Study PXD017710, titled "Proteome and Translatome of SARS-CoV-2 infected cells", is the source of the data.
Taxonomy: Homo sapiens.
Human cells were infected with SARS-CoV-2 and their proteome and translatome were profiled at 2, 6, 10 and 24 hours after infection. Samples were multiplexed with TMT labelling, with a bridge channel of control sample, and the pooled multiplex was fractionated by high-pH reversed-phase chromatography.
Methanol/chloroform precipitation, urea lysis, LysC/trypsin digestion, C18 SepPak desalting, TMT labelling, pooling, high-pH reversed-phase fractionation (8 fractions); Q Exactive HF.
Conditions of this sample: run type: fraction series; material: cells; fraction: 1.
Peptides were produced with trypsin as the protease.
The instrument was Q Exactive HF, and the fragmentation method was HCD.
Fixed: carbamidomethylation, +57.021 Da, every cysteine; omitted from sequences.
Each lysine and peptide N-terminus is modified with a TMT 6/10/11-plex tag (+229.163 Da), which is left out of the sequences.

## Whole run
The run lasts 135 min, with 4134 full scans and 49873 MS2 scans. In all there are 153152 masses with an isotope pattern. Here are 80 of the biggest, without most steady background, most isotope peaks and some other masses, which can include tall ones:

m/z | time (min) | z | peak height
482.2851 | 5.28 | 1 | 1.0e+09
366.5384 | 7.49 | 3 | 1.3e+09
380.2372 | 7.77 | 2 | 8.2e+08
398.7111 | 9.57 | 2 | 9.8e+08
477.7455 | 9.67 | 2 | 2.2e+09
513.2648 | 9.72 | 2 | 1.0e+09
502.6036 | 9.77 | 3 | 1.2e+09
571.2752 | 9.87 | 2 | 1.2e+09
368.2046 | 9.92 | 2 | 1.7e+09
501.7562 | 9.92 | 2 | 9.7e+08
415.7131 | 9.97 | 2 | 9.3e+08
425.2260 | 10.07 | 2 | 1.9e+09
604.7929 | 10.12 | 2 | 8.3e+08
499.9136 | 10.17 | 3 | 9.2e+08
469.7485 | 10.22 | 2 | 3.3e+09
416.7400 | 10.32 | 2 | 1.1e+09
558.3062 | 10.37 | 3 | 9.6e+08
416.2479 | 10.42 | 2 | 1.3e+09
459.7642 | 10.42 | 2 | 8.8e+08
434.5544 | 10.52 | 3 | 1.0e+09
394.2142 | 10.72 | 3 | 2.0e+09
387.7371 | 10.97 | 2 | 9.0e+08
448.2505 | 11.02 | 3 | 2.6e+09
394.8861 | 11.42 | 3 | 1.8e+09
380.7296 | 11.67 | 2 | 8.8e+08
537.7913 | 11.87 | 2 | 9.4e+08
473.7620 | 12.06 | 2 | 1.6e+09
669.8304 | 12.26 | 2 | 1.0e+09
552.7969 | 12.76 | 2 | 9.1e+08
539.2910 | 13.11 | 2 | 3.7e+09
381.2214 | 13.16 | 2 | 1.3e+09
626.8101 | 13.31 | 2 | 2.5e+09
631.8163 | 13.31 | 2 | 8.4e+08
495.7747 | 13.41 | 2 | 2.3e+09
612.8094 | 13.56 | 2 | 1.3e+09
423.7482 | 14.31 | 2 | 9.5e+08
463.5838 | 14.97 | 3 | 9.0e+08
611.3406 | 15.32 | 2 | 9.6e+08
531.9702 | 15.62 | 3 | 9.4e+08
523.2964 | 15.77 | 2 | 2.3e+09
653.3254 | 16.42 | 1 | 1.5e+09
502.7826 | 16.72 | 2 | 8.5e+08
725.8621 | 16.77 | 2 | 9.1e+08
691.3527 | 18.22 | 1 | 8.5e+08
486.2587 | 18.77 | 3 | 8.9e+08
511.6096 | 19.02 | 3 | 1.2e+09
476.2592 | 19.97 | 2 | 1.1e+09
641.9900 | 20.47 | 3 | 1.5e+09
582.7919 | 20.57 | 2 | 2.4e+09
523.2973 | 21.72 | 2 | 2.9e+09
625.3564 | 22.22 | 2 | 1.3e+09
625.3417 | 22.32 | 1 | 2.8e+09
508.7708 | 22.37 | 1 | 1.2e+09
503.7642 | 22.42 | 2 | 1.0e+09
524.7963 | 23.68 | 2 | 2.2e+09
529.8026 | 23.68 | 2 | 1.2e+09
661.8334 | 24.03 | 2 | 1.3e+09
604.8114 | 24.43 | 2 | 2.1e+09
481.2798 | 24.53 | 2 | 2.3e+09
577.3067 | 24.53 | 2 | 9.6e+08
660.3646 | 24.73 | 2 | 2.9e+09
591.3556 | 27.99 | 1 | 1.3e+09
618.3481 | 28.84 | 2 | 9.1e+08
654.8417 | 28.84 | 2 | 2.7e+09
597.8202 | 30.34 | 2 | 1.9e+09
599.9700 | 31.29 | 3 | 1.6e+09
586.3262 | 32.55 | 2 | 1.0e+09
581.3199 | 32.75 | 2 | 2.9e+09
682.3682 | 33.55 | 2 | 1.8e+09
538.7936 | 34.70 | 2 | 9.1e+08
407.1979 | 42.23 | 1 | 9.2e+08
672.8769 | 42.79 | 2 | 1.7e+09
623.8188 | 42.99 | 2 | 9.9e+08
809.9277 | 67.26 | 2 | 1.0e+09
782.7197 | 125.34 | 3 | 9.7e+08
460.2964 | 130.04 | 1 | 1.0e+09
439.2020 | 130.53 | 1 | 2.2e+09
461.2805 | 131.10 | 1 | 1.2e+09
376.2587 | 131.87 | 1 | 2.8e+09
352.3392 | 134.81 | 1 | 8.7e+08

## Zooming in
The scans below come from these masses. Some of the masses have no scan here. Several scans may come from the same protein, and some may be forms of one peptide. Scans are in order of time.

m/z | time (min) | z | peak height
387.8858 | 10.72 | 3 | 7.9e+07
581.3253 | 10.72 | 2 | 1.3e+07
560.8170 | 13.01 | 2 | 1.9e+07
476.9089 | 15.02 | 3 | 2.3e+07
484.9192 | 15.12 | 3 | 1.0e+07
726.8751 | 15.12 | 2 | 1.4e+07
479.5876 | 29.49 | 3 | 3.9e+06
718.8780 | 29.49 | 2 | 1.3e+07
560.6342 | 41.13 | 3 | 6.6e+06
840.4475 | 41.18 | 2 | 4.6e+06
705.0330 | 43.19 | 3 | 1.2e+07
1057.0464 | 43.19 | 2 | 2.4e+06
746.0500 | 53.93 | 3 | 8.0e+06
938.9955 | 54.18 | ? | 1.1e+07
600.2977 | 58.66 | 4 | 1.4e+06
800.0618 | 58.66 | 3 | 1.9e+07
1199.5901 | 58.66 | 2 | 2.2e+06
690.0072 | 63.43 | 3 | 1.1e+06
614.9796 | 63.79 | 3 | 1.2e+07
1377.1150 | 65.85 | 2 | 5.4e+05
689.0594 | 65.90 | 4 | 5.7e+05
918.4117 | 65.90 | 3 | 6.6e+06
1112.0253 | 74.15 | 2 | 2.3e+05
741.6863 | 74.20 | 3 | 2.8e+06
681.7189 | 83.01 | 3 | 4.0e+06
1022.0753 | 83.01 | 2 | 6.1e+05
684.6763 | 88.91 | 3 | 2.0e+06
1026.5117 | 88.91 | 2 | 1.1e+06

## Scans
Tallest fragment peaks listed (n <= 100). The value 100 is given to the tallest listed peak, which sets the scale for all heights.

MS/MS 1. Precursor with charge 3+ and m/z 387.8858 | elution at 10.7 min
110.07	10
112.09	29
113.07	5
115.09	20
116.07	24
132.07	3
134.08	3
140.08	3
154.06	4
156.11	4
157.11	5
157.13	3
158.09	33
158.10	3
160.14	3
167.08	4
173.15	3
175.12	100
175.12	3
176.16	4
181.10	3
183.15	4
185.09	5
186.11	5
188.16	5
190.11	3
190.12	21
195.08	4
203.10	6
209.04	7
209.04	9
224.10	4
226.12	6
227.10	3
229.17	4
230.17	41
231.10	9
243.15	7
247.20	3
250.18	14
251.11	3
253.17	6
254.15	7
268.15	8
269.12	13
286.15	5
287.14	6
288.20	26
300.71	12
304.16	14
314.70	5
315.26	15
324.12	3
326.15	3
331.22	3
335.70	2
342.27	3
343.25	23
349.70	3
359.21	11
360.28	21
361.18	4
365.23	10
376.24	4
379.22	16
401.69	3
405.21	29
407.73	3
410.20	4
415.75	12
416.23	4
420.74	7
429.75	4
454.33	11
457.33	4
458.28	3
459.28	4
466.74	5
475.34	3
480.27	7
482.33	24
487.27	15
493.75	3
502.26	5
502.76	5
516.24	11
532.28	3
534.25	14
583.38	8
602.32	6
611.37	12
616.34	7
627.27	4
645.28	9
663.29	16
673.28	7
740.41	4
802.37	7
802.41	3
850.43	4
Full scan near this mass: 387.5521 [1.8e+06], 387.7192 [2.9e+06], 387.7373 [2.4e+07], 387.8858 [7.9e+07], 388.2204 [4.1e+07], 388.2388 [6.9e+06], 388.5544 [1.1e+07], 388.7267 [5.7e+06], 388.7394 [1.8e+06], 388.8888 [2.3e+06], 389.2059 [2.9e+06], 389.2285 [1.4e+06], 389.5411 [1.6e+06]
Best candidate: LREETER
Match confidence: firm
Could also be: -
Peaks accounted for: 175.12 [y1], 304.16 [y2], 405.21 [y3], 534.25 [y4], 663.29 [y5], 410.20 [y6²⁺], 343.25 [b1], 250.18 [b2²⁺], 314.70 [b3²⁺], 379.22 [b4²⁺], 429.75 [b5²⁺], 157.11 [y1-H2O], 158.09 [y1-NH3], 286.15 [y2-H2O], 287.14 [y2-NH3], 516.24 [y4-H2O], 645.28 [y5-H2O], 802.37 [y6-NH3], 401.69 [y6-NH3²⁺], 482.33 [b2-NH3], 611.37 [b3-NH3], 740.41 [b4-NH3], 420.74 [b5-H2O²⁺], 315.26 [a1], 203.10 [int(ET-CO)], 231.10 [int(ET)], 112.09 [R-NH3 immonium], 230.17 [tag ion]

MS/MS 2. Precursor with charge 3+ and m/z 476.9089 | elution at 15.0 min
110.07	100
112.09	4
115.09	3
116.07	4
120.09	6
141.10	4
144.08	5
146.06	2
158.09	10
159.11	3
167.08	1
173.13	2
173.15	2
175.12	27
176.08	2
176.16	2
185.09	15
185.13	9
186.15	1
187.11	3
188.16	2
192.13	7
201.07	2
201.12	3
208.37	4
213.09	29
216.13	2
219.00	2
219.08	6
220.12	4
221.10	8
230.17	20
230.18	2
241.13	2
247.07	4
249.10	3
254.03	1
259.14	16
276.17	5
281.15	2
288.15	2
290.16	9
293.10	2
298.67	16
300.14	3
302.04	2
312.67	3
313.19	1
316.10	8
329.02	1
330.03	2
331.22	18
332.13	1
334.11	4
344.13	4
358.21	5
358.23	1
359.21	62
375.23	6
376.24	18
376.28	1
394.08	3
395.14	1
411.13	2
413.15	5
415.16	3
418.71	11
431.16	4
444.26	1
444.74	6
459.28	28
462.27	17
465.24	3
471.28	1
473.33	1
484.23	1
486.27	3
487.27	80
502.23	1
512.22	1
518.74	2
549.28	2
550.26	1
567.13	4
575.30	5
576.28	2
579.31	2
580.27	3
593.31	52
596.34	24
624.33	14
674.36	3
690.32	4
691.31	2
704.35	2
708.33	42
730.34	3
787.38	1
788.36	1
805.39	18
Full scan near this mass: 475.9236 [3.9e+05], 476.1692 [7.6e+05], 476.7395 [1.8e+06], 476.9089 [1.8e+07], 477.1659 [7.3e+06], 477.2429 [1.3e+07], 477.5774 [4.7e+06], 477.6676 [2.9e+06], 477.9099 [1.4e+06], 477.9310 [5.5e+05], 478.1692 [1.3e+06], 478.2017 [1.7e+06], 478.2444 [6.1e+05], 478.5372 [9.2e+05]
Best candidate: EQHPDMSVTR
Match confidence: firm
Could also be: -
Peaks accounted for: 175.12 [y1], 276.17 [y2], 375.23 [y3], 462.27 [y4], 593.31 [y5], 708.33 [y6], 805.39 [y7], 359.21 [b1], 487.27 [b2], 624.33 [b3], 312.67 [b3²⁺], 418.71 [b5²⁺], 484.23 [b6²⁺], 158.09 [y1-NH3], 259.14 [y2-NH3], 358.21 [y3-NH3], 444.26 [y4-H2O], 575.30 [y5-H2O], 576.28 [y5-NH3], 288.15 [y5-H2O²⁺], 690.32 [y6-H2O], 691.31 [y6-NH3], 787.38 [y7-H2O], 788.36 [y7-NH3], 704.35 [b4-NH3], 518.74 [b7-H2O²⁺], 331.22 [a1], 459.28 [a2], 596.34 [a3], 159.11 [int(SV-CO)], 173.13 [int(VT-CO)], 185.09 [int(PD-CO)], 187.11 [int(SV)], 201.07 [int(MS-H2O)], 201.12 [int(VT)], 213.09 [int(PD)], 219.08 [int(MS)], 247.07 [int(DM)], 316.10 [int(DMS-H2O)], 334.11 [int(DMS)], 344.13 [int(PDM)], 431.16 [int(PDMS)], 110.07 [H immonium], 112.09 [R-NH3 immonium], 230.17 [tag ion]

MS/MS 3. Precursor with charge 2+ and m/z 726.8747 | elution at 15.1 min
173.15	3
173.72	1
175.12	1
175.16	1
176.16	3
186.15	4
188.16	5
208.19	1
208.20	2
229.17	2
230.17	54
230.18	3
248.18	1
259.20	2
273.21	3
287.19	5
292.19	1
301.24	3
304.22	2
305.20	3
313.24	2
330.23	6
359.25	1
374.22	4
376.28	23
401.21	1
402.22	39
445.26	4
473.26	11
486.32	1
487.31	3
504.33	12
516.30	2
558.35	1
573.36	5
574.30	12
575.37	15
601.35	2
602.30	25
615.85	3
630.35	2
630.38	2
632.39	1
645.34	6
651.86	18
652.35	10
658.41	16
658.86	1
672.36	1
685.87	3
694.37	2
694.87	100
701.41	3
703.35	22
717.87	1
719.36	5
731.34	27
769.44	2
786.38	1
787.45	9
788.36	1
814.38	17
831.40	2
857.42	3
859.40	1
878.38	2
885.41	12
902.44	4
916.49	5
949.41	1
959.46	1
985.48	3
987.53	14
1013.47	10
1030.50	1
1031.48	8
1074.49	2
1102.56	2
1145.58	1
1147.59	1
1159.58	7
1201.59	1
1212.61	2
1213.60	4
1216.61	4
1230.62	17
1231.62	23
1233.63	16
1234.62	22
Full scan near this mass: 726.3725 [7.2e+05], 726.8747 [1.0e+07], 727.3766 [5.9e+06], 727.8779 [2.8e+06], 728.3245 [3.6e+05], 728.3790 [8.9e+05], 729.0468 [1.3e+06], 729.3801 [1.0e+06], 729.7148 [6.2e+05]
Best candidate: GDAEEM[Oxidation]AQK
Match confidence: firm
Could also be: -
Peaks accounted for: 376.28 [y1], 504.33 [y2], 575.37 [y3], 287.19 [b1], 402.22 [b2], 473.26 [b3], 602.30 [b4], 731.34 [b5], 878.38 [b6], 949.41 [b7], 359.25 [y1-NH3], 486.32 [y2-H2O], 487.31 [y2-NH3], 558.35 [y3-NH3], 658.41 [y4-CH4SO], 787.45 [y5-CH4SO], 916.49 [y6-CH4SO], 987.53 [y7-CH4SO], 1102.56 [y8-CH4SO], 814.38 [b6-CH4SO], 885.41 [b7-CH4SO], 1013.47 [b8-CH4SO], 259.20 [a1], 374.22 [a2], 445.26 [a3], 574.30 [a4], 703.35 [a5], 694.87 [prec-CH4SO²⁺], 717.87 [prec-H2O²⁺], 230.17 [tag ion]

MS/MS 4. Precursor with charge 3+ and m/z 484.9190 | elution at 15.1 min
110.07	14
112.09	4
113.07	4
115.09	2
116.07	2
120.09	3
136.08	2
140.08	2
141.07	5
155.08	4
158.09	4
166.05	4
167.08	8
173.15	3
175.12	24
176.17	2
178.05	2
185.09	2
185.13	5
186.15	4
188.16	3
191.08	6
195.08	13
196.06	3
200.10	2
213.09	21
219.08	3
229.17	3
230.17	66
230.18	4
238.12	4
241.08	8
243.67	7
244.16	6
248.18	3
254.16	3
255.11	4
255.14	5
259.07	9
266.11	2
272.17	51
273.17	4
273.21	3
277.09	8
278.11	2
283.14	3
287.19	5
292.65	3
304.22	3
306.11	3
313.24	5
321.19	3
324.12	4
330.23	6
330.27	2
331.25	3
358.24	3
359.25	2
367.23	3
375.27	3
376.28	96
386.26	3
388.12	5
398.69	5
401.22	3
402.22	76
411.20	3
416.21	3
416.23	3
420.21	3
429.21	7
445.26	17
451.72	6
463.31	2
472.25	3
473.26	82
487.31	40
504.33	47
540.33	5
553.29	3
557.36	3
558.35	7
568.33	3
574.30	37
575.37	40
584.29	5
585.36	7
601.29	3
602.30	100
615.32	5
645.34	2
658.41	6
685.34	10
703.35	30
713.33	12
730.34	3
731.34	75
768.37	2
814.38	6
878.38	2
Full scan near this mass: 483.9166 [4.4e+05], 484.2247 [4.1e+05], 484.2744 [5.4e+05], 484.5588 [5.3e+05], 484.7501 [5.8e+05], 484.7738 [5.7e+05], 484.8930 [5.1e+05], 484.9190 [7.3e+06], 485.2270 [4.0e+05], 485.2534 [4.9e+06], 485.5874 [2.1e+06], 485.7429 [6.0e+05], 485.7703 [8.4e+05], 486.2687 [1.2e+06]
Same neutral mass as scan 3, in a different charge state and at about the same time. The peaks in common include scan 3's b2, b3, b4, b5, b6, y1, y2 and y3.
Best candidate: GDAEEM[Oxidation]AQK
Match confidence: firm
Could also be: -
Peaks accounted for: 376.28 [y1], 504.33 [y2], 575.37 [y3], 287.19 [b1], 402.22 [b2], 473.26 [b3], 602.30 [b4], 731.34 [b5], 878.38 [b6], 359.25 [y1-NH3], 487.31 [y2-NH3], 244.16 [y2-NH3²⁺], 557.36 [y3-H2O], 558.35 [y3-NH3], 658.41 [y4-CH4SO], 584.29 [b4-H2O], 713.33 [b5-H2O], 814.38 [b6-CH4SO], 445.26 [a3], 574.30 [a4], 703.35 [a5], 191.08 [int(M[Oxidation]A-CO)], 200.10 [int(AQ)], 219.08 [int(M[Oxidation]A)], 259.07 [int(EM[Oxidation]-H2O)], 277.09 [int(EM[Oxidation])], 230.17 [tag ion]

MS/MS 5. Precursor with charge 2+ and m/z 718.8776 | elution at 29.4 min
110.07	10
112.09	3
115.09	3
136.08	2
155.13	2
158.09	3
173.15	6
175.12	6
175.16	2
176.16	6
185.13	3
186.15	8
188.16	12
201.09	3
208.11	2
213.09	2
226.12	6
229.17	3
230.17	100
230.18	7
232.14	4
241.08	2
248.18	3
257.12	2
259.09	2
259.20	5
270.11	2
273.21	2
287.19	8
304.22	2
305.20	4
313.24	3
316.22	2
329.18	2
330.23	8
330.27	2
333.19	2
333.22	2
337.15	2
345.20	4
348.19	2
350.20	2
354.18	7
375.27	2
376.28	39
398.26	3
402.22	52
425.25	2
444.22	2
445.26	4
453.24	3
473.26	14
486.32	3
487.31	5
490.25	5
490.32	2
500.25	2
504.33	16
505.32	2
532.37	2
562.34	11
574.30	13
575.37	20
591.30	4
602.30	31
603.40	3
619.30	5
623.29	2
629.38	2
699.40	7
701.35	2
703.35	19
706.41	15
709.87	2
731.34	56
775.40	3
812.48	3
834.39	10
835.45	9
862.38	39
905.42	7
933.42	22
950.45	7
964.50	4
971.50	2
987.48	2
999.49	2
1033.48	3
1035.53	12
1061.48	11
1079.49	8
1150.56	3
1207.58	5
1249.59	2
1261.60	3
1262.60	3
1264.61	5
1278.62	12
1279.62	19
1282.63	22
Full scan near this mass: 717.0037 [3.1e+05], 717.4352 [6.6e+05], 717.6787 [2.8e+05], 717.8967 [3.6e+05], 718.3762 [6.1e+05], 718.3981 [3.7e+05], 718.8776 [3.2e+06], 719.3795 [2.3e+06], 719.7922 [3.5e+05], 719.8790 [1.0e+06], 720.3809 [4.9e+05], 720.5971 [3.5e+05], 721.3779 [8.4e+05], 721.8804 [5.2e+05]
Compared with scan 3, the neutral mass is about 15.99 Da lighter. Recurring here: scan 3's b1, b2, b3, b4, b5, y1, y2 and y3. Shifted by that mass: scan 3's b6 to 862.38, b7 to 933.42.
Best candidate: GDAEEMAQK
Match confidence: firm
Could also be: -
Peaks accounted for: 376.28 [y1], 504.33 [y2], 575.37 [y3], 706.41 [y4], 835.45 [y5], 964.50 [y6], 1035.53 [y7], 1150.56 [y8], 287.19 [b1], 402.22 [b2], 473.26 [b3], 602.30 [b4], 731.34 [b5], 862.38 [b6], 933.42 [b7], 1061.48 [b8], 486.32 [y2-H2O], 487.31 [y2-NH3], 345.20 [y4-NH3²⁺], 259.20 [a1], 445.26 [a3], 574.30 [a4], 703.35 [a5], 834.39 [a6], 905.42 [a7], 1033.48 [a8], 709.87 [prec-H2O²⁺], 201.09 [int(AE)], 241.08 [int(EE-H2O)], 259.09 [int(EE)], 230.17 [tag ion]

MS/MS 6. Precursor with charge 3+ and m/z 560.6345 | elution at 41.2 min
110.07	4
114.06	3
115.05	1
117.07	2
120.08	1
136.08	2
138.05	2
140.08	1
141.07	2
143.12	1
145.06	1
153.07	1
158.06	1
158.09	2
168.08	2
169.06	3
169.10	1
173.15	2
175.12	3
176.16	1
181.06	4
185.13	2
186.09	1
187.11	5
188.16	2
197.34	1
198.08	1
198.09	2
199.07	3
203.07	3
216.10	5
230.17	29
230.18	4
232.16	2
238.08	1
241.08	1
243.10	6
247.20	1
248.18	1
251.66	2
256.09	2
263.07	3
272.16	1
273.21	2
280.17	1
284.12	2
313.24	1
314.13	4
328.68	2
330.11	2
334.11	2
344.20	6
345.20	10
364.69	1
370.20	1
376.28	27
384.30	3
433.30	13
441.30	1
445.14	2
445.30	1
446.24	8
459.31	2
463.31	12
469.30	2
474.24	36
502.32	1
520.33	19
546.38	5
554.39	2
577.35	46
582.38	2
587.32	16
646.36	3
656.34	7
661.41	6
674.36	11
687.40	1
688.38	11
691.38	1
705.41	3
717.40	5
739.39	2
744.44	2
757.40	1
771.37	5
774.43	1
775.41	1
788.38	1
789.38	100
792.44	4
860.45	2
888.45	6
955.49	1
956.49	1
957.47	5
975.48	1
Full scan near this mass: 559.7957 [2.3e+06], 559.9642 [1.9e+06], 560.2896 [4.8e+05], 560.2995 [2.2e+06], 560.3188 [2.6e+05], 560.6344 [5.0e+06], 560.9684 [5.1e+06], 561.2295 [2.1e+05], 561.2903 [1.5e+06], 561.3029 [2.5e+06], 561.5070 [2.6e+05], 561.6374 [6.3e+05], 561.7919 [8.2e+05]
Best candidate: DELSDVSQGGSK
Match confidence: firm
Could also be: -
Peaks accounted for: 376.28 [y1], 463.31 [y2], 232.16 [y2²⁺], 520.33 [y3], 577.35 [y4], 705.41 [y5], 792.44 [y6], 345.20 [b1], 474.24 [b2], 587.32 [b3], 674.36 [b4], 789.38 [b5], 888.45 [b6], 975.48 [b7], 445.30 [y2-H2O], 502.32 [y3-H2O], 251.66 [y3-H2O²⁺], 280.17 [y4-H2O²⁺], 687.40 [y5-H2O], 688.38 [y5-NH3], 344.20 [y5-H2O²⁺], 774.43 [y6-H2O], 775.41 [y6-NH3], 656.34 [b4-H2O], 771.37 [b5-H2O], 957.47 [b7-H2O], 446.24 [a2], 646.36 [a4], 860.45 [a6], 115.05 [int(GG)], 117.07 [int(GS-CO)], 145.06 [int(GS)], 158.09 [int(QG-CO)], 169.10 [int(VS-H2O)], 186.09 [int(QG)], 187.11 [int(VS)], 198.09 [int(SQ-H2O)], 203.07 [int(SD)], 216.10 [int(SQ)], 230.17 [tag ion]

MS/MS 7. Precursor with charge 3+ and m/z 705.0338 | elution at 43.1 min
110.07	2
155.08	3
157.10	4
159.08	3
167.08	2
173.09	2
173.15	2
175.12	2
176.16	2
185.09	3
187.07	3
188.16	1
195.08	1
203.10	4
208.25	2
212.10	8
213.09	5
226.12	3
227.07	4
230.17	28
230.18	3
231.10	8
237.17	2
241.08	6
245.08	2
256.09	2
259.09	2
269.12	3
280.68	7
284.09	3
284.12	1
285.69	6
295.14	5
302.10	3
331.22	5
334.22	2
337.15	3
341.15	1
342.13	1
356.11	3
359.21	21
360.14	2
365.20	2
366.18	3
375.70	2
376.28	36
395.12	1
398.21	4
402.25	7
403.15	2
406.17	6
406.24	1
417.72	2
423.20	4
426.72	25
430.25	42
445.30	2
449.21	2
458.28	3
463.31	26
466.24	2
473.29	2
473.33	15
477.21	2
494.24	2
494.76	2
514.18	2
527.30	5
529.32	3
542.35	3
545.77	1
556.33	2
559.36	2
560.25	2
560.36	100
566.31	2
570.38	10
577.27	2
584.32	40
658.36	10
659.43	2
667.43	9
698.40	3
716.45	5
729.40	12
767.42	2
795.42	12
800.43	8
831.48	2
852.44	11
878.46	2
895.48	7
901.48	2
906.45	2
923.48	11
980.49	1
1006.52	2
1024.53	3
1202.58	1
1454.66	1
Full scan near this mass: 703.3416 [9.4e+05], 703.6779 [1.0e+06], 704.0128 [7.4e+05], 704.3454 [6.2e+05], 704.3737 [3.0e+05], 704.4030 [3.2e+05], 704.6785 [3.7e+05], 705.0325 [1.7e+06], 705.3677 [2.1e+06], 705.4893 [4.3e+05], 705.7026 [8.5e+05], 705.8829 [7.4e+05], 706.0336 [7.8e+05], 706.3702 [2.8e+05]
Best candidate: EAPGPNGATEEDGVPSK
Match confidence: firm
Could also be: -
Peaks accounted for: 376.28 [y1], 463.31 [y2], 560.36 [y3], 280.68 [y3²⁺], 659.43 [y4], 716.45 [y5], 831.48 [y6], 359.21 [b1], 430.25 [b2], 527.30 [b3], 584.32 [b4], 795.42 [b6], 852.44 [b7], 923.48 [b8], 1024.53 [b9], 1454.66 [b13], 445.30 [y2-H2O], 542.35 [y3-H2O], 566.31 [b4-H2O], 906.45 [b8-NH3], 1006.52 [b9-H2O], 331.22 [a1], 402.25 [a2], 556.33 [a4], 767.42 [a6], 895.48 [a8], 155.08 [int(PG)], 157.10 [int(GV)], 167.08 [int(PS-H2O)], 173.09 [int(AT)], 185.09 [int(PS)], 203.10 [int(TE-CO)], 212.10 [int(PN)], 213.09 [int(TE-H2O)], 226.12 [int(APG)], 227.07 [int(ED-H2O)], 231.10 [int(TE)], 241.08 [int(EE-H2O)], 245.08 [int(ED)], 259.09 [int(EE)], 269.12 [int(GPN)], 284.09 [int(EDG-H2O)], 302.10 [int(EDG)], 342.13 [int(TEE-H2O)], 360.14 [int(TEE)], 366.18 [int(PGPN)], 423.20 [int(PGPNG)], 494.24 [int(PGPNGA)], 230.17 [tag ion]
Likely interfering peptide: EVAEAATGEDASSPPPK, charge 3, m/z 705.37; its peaks: 458.28 [b2], 473.33 [y2], 529.32 [b3], 570.38 [y3], 658.36 [b4], 667.43 [y4], 729.40 [b5], 800.43 [b6], 901.48 [b7], 1202.58 [b10]

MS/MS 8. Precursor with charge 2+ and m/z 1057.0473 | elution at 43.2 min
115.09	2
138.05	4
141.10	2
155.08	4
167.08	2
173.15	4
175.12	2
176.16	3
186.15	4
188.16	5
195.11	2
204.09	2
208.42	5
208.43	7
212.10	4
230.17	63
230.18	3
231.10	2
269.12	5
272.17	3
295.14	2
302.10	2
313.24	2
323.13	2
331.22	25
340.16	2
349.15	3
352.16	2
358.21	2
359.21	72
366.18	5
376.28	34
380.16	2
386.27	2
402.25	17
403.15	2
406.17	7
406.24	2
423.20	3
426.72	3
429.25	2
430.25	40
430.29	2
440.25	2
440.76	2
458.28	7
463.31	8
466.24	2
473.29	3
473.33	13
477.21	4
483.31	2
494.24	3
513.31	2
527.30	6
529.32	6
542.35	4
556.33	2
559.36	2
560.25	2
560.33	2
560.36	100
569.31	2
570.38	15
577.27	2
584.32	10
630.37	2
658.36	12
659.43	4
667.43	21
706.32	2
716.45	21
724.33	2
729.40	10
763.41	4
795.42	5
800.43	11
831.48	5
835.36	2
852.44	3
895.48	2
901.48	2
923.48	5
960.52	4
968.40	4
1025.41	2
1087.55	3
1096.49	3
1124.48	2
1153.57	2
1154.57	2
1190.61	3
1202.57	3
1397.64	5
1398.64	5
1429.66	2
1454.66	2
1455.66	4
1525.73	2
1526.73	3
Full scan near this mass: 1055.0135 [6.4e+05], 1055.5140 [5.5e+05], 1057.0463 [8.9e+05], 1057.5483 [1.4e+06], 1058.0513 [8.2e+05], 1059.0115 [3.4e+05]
Same neutral mass as scan 7, in a different charge state and at about the same time. Shared peaks include scan 7's b8, b13, y1, y2, y3, y4, y5 and y6.
Best candidate: EAPGPNGATEEDGVPSK
Match confidence: firm
Could also be: -
Peaks accounted for: 376.28 [y1], 463.31 [y2], 560.36 [y3], 659.43 [y4], 716.45 [y5], 831.48 [y6], 960.52 [y7], 1190.61 [y9], 359.21 [b1], 430.25 [b2], 527.30 [b3], 584.32 [b4], 795.42 [b6], 852.44 [b7], 923.48 [b8], 1153.57 [b10], 1397.64 [b12], 1454.66 [b13], 542.35 [y3-H2O], 331.22 [a1], 402.25 [a2], 556.33 [a4], 895.48 [a8], 155.08 [int(PG)], 212.10 [int(PN)], 231.10 [int(TE)], 269.12 [int(GPN)], 302.10 [int(EDG)], 340.16 [int(PNGA)], 366.18 [int(PGPN)], 423.20 [int(PGPNG)], 494.24 [int(PGPNGA)], 230.17 [tag ion], 1154.57 [b10 isotope], 1398.64 [b12 isotope]
Likely interfering peptide: EVAEAATGEDASSPPPK, charge 2, m/z 1057.56; its peaks: 458.28 [b2], 473.33 [y2], 529.32 [b3], 570.38 [y3], 658.36 [b4], 667.43 [y4], 729.40 [b5], 800.43 [b6], 901.48 [b7], 1087.55 [b9], 1202.57 [b10]

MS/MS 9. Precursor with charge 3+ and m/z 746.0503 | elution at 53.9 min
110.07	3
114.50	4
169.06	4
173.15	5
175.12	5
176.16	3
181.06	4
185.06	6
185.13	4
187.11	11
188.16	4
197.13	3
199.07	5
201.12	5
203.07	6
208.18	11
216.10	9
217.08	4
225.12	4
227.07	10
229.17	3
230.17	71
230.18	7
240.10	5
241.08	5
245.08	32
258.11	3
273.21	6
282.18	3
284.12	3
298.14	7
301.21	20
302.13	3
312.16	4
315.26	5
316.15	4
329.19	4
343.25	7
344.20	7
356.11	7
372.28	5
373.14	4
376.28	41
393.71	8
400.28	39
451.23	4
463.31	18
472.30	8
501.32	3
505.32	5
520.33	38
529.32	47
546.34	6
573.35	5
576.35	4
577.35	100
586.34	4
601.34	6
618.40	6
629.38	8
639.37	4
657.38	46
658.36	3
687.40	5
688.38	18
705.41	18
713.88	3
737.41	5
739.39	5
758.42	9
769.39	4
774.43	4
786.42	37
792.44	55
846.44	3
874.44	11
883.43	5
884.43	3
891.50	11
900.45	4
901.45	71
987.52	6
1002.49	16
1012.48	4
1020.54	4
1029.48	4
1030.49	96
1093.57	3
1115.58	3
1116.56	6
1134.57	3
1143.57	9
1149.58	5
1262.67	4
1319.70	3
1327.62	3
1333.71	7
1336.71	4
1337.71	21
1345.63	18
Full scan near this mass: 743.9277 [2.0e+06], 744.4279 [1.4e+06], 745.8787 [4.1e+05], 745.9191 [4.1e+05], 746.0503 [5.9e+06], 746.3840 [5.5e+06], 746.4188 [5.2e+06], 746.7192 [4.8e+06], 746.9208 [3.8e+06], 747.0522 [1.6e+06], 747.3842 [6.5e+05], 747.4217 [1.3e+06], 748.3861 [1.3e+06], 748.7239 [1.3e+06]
Against scan 6, this peptide measures about 556.25 Da heavier. Shared peaks include scan 6's y1, y2, y3, y4, y5 and y6. Shifted by that mass: that scan's b1 to 901.45 (b6 here), b2 to 1030.49 (b7 here), b3 to 1143.57 (b8 here), b5 to 1345.63 (b10 here).
Best candidate: AVEQEDELSDVSQGGSK
Match confidence: firm
Could also be: -
Peaks accounted for: 376.28 [y1], 463.31 [y2], 520.33 [y3], 577.35 [y4], 705.41 [y5], 792.44 [y6], 891.50 [y7], 1093.57 [y9], 301.21 [b1], 400.28 [b2], 529.32 [b3], 657.38 [b4], 786.42 [b5], 901.45 [b6], 1030.49 [b7], 1143.57 [b8], 1345.63 [b10], 687.40 [y5-H2O], 688.38 [y5-NH3], 344.20 [y5-H2O²⁺], 774.43 [y6-H2O], 639.37 [b4-H2O], 769.39 [b5-NH3], 883.43 [b6-H2O], 884.43 [b6-NH3], 1012.48 [b7-H2O], 1327.62 [b10-H2O], 273.21 [a1], 372.28 [a2], 501.32 [a3], 629.38 [a4], 758.42 [a5], 1002.49 [a7], 1115.58 [a8], 185.06 [int(SD-H2O)], 187.11 [int(VS)], 201.12 [int(LS)], 203.07 [int(SD)], 216.10 [int(SQ)], 217.08 [int(ED-CO)], 227.07 [int(ED-H2O)], 240.10 [int(EQ-H2O)], 245.08 [int(ED)], 258.11 [int(EQ)], 284.12 [int(SDV-H2O)], 298.14 [int(LSD-H2O)], 302.13 [int(SDV)], 316.15 [int(LSD)], 373.14 [int(QED)], 230.17 [tag ion]

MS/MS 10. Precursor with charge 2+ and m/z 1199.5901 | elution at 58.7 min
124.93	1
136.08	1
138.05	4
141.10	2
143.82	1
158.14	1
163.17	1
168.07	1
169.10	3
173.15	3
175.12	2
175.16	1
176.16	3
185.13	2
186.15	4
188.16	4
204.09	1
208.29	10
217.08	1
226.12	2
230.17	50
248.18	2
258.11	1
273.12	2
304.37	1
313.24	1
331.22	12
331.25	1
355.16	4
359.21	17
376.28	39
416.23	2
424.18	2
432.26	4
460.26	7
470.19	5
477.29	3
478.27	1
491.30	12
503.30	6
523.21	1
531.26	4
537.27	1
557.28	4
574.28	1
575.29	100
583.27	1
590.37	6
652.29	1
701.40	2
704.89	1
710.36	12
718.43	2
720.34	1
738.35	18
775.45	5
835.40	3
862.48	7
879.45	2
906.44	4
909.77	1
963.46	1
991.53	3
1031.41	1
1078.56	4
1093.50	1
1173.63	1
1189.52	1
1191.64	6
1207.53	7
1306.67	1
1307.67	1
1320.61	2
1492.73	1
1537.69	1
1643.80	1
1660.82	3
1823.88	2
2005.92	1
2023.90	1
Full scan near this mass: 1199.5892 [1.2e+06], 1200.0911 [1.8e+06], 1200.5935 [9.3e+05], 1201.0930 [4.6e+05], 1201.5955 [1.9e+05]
Best candidate: ETDYPAGEDLSESGQVDK
Match confidence: firm
Could also be: -
Peaks accounted for: 376.28 [y1], 491.30 [y2], 590.37 [y3], 718.43 [y4], 775.45 [y5], 862.48 [y6], 991.53 [y7], 1078.56 [y8], 1191.64 [y9], 1306.67 [y10], 1492.73 [y12], 1660.82 [y14], 1823.88 [y15], 359.21 [b1], 460.26 [b2], 575.29 [b3], 738.35 [b4], 835.40 [b5], 906.44 [b6], 963.46 [b7], 1207.53 [b9], 1320.61 [b10], 701.40 [y4-NH3], 1173.63 [y9-H2O], 1643.80 [y14-NH3], 557.28 [b3-H2O], 720.34 [b4-H2O], 1189.52 [b9-H2O], 331.22 [a1], 432.26 [a2], 710.36 [a4], 141.10 [int(PA-CO)], 169.10 [int(PA)], 217.08 [int(TD)], 226.12 [int(PAG)], 258.11 [int(AGE)], 273.12 [int(SGQ)], 355.16 [int(PAGE)], 470.19 [int(PAGED)], 583.27 [int(PAGEDL)], 136.08 [Y immonium], 230.17 [tag ion], 1307.67 [y10 isotope]

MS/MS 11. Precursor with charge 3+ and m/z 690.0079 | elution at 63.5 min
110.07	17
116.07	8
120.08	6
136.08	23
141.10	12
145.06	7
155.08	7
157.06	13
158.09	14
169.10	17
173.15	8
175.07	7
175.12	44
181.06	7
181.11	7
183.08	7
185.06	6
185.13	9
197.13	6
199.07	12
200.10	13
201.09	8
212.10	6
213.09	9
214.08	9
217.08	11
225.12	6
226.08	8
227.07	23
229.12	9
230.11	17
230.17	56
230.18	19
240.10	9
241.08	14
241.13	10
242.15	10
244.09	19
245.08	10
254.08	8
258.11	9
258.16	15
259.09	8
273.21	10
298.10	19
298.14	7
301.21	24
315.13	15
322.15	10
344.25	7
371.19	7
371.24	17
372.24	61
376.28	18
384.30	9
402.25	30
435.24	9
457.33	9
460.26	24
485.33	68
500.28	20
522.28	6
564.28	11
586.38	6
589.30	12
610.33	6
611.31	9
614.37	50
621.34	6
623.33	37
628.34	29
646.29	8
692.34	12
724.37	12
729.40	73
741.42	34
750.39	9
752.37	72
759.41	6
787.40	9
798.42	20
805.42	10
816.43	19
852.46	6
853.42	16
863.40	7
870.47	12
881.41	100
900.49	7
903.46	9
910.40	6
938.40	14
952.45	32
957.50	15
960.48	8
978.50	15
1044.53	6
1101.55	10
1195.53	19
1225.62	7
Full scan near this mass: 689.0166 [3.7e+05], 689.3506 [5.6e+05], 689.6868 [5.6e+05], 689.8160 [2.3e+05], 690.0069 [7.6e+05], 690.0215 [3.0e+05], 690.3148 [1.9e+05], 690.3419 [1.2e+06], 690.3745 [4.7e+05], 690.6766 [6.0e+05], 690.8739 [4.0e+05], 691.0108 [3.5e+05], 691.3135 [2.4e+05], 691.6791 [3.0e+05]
Best candidate: AALEDSSGSSELQEIM[Oxidation]R
Match confidence: firm
Could also be: -
Peaks accounted for: 175.12 [y1], 322.15 [y2], 435.24 [y3], 564.28 [y4], 692.34 [y5], 805.42 [y6], 301.21 [b1], 372.24 [b2], 485.33 [b3], 614.37 [b4], 729.40 [b5], 816.43 [b6], 903.46 [b7], 960.48 [b8], 158.09 [y1-NH3], 258.16 [y2-CH4SO], 371.24 [y3-CH4SO], 500.28 [y4-CH4SO], 628.34 [y5-CH4SO], 741.42 [y6-CH4SO], 870.47 [y7-CH4SO], 957.50 [y8-CH4SO], 1044.53 [y9-CH4SO], 1101.55 [y10-CH4SO], 798.42 [b6-H2O], 273.21 [a1], 344.25 [a2], 457.33 [a3], 586.38 [a4], 371.19 [int(ELQ)], 230.17 [tag ion]

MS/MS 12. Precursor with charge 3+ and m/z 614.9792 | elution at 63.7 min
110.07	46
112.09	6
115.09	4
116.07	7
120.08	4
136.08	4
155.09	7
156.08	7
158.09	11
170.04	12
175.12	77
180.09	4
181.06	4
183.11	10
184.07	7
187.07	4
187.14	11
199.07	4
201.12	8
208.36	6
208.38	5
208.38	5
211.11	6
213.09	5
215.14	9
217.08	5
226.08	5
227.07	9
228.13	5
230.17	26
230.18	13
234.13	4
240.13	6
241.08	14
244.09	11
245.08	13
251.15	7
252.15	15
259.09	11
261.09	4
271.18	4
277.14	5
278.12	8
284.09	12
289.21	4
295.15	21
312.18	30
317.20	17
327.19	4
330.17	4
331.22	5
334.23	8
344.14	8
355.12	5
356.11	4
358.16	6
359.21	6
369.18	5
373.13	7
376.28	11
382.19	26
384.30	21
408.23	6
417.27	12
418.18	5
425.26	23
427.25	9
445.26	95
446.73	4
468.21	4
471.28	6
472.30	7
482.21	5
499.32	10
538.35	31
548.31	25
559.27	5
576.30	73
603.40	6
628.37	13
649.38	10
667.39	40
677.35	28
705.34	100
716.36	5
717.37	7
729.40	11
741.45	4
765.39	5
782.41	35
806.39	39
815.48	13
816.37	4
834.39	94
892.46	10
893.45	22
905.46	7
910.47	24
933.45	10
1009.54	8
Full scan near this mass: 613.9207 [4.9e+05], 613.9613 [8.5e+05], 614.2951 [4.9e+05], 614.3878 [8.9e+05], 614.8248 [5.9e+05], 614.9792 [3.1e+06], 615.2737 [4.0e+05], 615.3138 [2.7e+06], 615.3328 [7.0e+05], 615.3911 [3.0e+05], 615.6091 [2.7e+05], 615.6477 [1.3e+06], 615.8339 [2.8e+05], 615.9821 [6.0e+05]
Best candidate: SQMEEVQDELIHR
Match confidence: firm
Could also be: -
Peaks accounted for: 175.12 [y1], 312.18 [y2], 425.26 [y3], 538.35 [y4], 667.39 [y5], 782.41 [y6], 910.47 [y7], 1009.54 [y8], 317.20 [b1], 445.26 [b2], 576.30 [b3], 705.34 [b4], 834.39 [b5], 933.45 [b6], 158.09 [y1-NH3], 295.15 [y2-NH3], 408.23 [y3-NH3], 649.38 [y5-H2O], 765.39 [y6-NH3], 892.46 [y7-H2O], 893.45 [y7-NH3], 446.73 [y7-H2O²⁺], 427.25 [b2-H2O], 559.27 [b3-NH3], 816.37 [b5-H2O], 289.21 [a1], 417.27 [a2], 548.31 [a3], 677.35 [a4], 806.39 [a5], 905.46 [a6], 217.08 [int(DE-CO)], 227.07 [int(DE-H2O)], 228.13 [int(VQ)], 241.08 [int(EE-H2O)], 244.09 [int(QD)], 245.08 [int(DE)], 251.15 [int(IH)], 259.09 [int(EE)], 261.09 [int(ME)], 355.12 [int(QDE-H2O)], 358.16 [int(EEV)], 373.13 [int(QDE)], 110.07 [H immonium], 112.09 [R-NH3 immonium], 230.17 [tag ion]

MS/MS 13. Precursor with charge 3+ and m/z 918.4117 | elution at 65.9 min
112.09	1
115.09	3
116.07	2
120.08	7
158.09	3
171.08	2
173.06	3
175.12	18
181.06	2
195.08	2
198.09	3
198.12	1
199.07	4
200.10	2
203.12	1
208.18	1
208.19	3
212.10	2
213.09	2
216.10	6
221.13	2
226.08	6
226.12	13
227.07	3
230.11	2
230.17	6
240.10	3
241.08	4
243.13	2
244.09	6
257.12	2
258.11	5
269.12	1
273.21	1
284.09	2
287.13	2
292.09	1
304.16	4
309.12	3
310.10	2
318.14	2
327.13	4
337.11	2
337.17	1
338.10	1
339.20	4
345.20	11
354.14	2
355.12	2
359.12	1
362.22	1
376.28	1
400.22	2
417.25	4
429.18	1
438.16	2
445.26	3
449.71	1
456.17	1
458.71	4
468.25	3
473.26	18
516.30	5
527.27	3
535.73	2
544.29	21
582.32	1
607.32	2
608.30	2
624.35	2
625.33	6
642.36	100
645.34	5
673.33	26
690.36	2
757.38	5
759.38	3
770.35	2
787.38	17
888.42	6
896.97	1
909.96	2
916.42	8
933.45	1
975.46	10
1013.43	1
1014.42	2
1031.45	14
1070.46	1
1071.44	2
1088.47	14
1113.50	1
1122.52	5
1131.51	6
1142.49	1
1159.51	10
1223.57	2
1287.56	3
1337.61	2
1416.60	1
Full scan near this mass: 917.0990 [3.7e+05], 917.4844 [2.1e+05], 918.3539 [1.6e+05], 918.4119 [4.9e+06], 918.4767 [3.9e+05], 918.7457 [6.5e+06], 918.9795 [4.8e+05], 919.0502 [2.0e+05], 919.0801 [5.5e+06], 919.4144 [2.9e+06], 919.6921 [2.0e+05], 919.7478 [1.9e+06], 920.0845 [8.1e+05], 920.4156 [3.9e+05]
Best candidate: DQAENEDGAQENTFSMDPQLER
Match confidence: firm
Could also be: -
Peaks accounted for: 175.12 [y1], 304.16 [y2], 417.25 [y3], 642.36 [y5], 757.38 [y6], 888.42 [y7], 975.46 [y8], 1122.52 [y9], 1223.57 [y10], 1337.61 [y11], 345.20 [b1], 473.26 [b2], 544.29 [b3], 673.33 [b4], 787.38 [b5], 916.42 [b6], 1031.45 [b7], 1088.47 [b8], 1159.51 [b9], 1287.56 [b10], 1416.60 [b11], 158.09 [y1-NH3], 287.13 [y2-NH3], 400.22 [y3-NH3], 624.35 [y5-H2O], 625.33 [y5-NH3], 527.27 [b3-NH3], 770.35 [b5-NH3], 1013.43 [b7-H2O], 1014.42 [b7-NH3], 1070.46 [b8-H2O], 1071.44 [b8-NH3], 1142.49 [b9-NH3], 445.26 [a2], 516.30 [a3], 645.34 [a4], 759.38 [a5], 1131.51 [a9], 173.06 [int(DG)], 198.09 [int(NT-H2O)], 198.12 [int(PQ-CO)], 200.10 [int(QA)], 213.09 [int(DP)], 216.10 [int(NT)], 226.08 [int(EN-H2O)], 226.12 [int(PQ)], 230.11 [int(QE-CO)], 240.10 [int(QE-H2O)], 243.13 [int(LE)], 244.09 [int(EN)], 257.12 [int(GAQ)], 258.11 [int(QE)], 339.20 [int(PQL)], 359.12 [int(NED)], 468.25 [int(PQLE)], 112.09 [R-NH3 immonium], 120.08 [F immonium], 230.17 [tag ion]

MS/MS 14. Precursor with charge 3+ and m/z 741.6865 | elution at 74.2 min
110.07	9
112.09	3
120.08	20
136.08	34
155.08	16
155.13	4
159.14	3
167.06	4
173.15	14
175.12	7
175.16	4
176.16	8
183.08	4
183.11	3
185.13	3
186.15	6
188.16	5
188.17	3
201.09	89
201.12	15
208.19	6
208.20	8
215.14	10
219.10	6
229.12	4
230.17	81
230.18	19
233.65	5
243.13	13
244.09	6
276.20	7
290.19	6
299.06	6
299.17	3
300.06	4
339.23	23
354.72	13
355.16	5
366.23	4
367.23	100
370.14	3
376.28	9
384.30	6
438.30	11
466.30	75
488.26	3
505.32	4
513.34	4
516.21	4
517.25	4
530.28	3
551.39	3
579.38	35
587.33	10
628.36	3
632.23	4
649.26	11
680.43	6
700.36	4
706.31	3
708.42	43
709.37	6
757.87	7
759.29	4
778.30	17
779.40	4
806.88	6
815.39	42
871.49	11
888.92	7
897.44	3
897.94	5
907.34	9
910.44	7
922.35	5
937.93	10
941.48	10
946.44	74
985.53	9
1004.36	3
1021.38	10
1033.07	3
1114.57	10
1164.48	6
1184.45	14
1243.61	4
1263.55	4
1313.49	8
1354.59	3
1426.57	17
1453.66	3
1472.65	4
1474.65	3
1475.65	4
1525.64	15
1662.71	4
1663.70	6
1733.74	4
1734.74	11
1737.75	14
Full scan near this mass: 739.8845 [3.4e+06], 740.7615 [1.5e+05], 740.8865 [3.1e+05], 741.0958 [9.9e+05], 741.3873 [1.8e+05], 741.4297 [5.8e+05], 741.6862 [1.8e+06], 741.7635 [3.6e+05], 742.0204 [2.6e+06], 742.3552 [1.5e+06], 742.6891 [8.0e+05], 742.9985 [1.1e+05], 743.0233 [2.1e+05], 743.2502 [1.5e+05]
Best candidate: HVLEYNEERDDFDLEA
Match confidence: firm
Could also be: -
Peaks accounted for: 219.10 [y2], 367.23 [b1], 466.30 [b2], 233.65 [b2²⁺], 579.38 [b3], 290.19 [b3²⁺], 708.42 [b4], 354.72 [b4²⁺], 871.49 [b5], 985.53 [b6], 1114.57 [b7], 1243.61 [b8], 700.36 [b9²⁺], 757.87 [b10²⁺], 815.39 [b11²⁺], 888.92 [b12²⁺], 946.44 [b13²⁺], 201.09 [y2-H2O], 806.88 [b11-NH3²⁺], 937.93 [b13-NH3²⁺], 339.23 [a1], 438.30 [a2], 551.39 [a3], 680.43 [a4], 201.12 [int(DL-CO)], 215.14 [int(LE-CO)], 229.12 [int(DL)], 243.13 [int(LE)], 244.09 [int(NE)], 516.21 [int(ERDD)], 110.07 [H immonium], 112.09 [R-NH3 immonium], 120.08 [F immonium], 136.08 [Y immonium], 230.17 [tag ion]

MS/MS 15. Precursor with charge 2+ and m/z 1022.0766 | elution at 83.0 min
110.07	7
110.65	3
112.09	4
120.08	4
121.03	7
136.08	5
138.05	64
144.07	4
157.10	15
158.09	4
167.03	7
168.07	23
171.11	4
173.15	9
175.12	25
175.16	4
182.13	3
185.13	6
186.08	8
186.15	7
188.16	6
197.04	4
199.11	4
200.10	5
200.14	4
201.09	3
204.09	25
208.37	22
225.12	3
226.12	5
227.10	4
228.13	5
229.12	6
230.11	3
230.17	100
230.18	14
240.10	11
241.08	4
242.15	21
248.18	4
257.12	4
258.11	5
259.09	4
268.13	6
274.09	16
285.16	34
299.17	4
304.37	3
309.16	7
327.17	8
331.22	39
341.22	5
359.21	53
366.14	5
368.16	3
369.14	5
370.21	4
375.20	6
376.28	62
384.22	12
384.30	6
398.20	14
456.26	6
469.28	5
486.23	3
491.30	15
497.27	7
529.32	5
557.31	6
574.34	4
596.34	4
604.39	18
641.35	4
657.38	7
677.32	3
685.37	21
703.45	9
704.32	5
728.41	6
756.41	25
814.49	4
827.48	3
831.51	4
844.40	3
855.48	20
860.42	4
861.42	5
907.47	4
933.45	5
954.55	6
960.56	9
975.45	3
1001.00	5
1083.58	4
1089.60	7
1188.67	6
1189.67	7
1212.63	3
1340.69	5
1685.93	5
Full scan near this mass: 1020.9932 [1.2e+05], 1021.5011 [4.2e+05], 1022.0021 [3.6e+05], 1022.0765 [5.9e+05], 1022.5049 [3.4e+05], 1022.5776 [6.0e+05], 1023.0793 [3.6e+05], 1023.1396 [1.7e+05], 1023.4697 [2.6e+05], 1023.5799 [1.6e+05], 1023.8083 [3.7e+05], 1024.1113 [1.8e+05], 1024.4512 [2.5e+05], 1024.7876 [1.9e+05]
Best candidate: EPTQAVVEEQVLDK
Match confidence: firm
Could also be: -
Peaks accounted for: 376.28 [y1], 491.30 [y2], 604.39 [y3], 703.45 [y4], 831.51 [y5], 960.56 [y6], 1089.60 [y7], 1188.67 [y8], 359.21 [b1], 456.26 [b2], 557.31 [b3], 685.37 [b4], 756.41 [b5], 855.48 [b6], 954.55 [b7], 1083.58 [b8], 1212.63 [b9], 1340.69 [b10], 814.49 [y5-NH3], 331.22 [a1], 529.32 [a3], 657.38 [a4], 728.41 [a5], 827.48 [a6], 299.17 [int(QAV)], 309.16 [int(PTQ-H2O)], 327.17 [int(PTQ)], 341.22 [int(QVL)], 398.20 [int(PTQA)], 497.27 [int(PTQAV)], 596.34 [int(PTQAVV)], 230.17 [tag ion], 1189.67 [y8 isotope]

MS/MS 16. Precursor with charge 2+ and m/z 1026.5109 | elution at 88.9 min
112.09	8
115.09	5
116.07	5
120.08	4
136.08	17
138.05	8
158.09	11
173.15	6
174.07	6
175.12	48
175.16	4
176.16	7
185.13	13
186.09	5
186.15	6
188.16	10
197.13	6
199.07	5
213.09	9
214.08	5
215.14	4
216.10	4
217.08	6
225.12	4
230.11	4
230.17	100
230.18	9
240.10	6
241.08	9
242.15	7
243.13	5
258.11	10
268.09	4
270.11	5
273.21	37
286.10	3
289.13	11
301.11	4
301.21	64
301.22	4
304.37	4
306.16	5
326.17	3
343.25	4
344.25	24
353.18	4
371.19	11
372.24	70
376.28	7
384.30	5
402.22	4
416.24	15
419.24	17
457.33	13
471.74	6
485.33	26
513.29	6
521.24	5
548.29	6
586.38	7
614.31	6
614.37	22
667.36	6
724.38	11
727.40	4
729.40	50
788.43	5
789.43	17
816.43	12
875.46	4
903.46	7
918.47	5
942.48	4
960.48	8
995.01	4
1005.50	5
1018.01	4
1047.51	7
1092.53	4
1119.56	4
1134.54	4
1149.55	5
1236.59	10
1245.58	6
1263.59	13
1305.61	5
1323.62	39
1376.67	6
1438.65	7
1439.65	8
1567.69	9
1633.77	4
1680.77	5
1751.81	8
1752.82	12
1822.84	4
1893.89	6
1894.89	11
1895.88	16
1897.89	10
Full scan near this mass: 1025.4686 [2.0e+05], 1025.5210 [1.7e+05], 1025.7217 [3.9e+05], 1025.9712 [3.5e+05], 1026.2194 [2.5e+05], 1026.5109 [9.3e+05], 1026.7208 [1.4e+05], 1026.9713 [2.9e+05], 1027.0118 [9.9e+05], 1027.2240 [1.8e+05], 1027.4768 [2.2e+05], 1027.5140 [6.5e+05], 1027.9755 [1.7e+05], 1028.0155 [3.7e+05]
Against scan 11, this peptide measures about 15.99 Da lighter. Shared peaks include scan 11's b2, b3, b4, b5, b6, b7, b8 and y1. Shifted by that mass: scan 11's y2 to 306.16, y3 to 419.24, y4 to 548.29, y6 to 789.43.
Best candidate: AALEDSSGSSELQEIMR
Match confidence: firm
Could also be: -
Peaks accounted for: 175.12 [y1], 306.16 [y2], 419.24 [y3], 548.29 [y4], 789.43 [y6], 918.47 [y7], 1005.50 [y8], 1092.53 [y9], 1149.55 [y10], 1236.59 [y11], 1323.62 [y12], 1438.65 [y13], 1567.69 [y14], 1680.77 [y15], 1751.81 [y16], 301.21 [b1], 372.24 [b2], 485.33 [b3], 614.37 [b4], 729.40 [b5], 816.43 [b6], 903.46 [b7], 960.48 [b8], 1047.51 [b9], 1134.54 [b10], 1263.59 [b11], 1376.67 [b12], 1633.77 [b14], 158.09 [y1-NH3], 289.13 [y2-NH3], 402.22 [y3-NH3], 1305.61 [y12-H2O], 942.48 [b8-H2O], 1245.58 [b11-H2O], 273.21 [a1], 344.25 [a2], 457.33 [a3], 586.38 [a4], 788.43 [a6], 875.46 [a7], 185.13 [int(AL)], 199.07 [int(SE-H2O)], 215.14 [int(LE-CO)], 217.08 [int(SE)], 225.12 [int(LE-H2O)], 230.11 [int(QE-CO)], 240.10 [int(QE-H2O)], 242.15 [int(LQ)], 243.13 [int(LE)], 258.11 [int(QE)], 353.18 [int(ELQ-H2O)], 371.19 [int(ELQ)], 112.09 [R-NH3 immonium], 230.17 [tag ion], 1439.65 [y13 isotope], 1752.82 [y16 isotope]

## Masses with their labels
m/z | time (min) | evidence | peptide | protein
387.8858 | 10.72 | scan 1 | LREETER | DNM2 (or a close relative)
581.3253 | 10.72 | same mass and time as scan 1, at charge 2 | LREETER | DNM2 (or a close relative)
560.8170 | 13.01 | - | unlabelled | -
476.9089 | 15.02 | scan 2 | EQHPDMSVTR | EPB41L2
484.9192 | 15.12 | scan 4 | GDAEEM[Oxidation]AQK | EPB41L2
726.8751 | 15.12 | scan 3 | GDAEEM[Oxidation]AQK | EPB41L2
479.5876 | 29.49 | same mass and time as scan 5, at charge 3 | GDAEEMAQK | EPB41L2
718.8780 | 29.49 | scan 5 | GDAEEMAQK | EPB41L2
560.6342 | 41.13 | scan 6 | DELSDVSQGGSK | SPAG9
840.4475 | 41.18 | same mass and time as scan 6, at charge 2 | DELSDVSQGGSK | SPAG9
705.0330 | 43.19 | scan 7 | EAPGPNGATEEDGVPSK | PCYT1A
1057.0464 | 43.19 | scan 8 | EAPGPNGATEEDGVPSK | PCYT1A
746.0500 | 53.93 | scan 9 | AVEQEDELSDVSQGGSK | SPAG9
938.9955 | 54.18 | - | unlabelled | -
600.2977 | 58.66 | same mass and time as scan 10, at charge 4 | ETDYPAGEDLSESGQVDK | SPAG9
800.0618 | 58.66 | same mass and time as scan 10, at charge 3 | ETDYPAGEDLSESGQVDK | SPAG9
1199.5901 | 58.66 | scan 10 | ETDYPAGEDLSESGQVDK | SPAG9
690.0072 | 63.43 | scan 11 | AALEDSSGSSELQEIM[Oxidation]R | EPS8
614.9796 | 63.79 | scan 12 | SQMEEVQDELIHR | EPS8
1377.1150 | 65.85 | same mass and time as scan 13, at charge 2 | DQAENEDGAQENTFSMDPQLER | DNM2
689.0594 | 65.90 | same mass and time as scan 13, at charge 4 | DQAENEDGAQENTFSMDPQLER | DNM2
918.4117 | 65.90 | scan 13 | DQAENEDGAQENTFSMDPQLER | DNM2
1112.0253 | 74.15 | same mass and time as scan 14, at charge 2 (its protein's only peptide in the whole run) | HVLEYNEERDDFDLEA | IMP3 (rests on one peptide)
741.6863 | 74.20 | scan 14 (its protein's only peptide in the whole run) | HVLEYNEERDDFDLEA | IMP3 (rests on one peptide)
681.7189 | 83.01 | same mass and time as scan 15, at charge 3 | EPTQAVVEEQVLDK | EPB41L2
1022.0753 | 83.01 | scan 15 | EPTQAVVEEQVLDK | EPB41L2
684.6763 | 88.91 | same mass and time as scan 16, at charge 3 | AALEDSSGSSELQEIMR | EPS8
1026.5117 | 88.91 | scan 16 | AALEDSSGSSELQEIMR | EPS8

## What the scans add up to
- Scans 1 and 13: 2 peptides of Dynamin-2 (DNM2, P50570). These scans cover residues 452-458 and 630-651 of its 870 residues. 1 of the peptides could also come from a close relative.
- Scans 2, 3, 4, 5 and 15: 3 peptides of Band 4.1-like protein 2 (EPB41L2, O43491). These scans cover residues 101-114, 127-135 and 981-990 of its 1005 residues.
- Scans 6, 9 and 10: 3 peptides of C-Jun-amino-terminal kinase-interacting protein 4 (SPAG9, O60271). These scans cover residues 257-273 and 803-820 of its 1321 residues.
- Scans 11, 12 and 16: 2 peptides of Epidermal growth factor receptor kinase substrate 8 (EPS8, Q12929). These scans cover residues 685-697 and 782-798 of its 822 residues.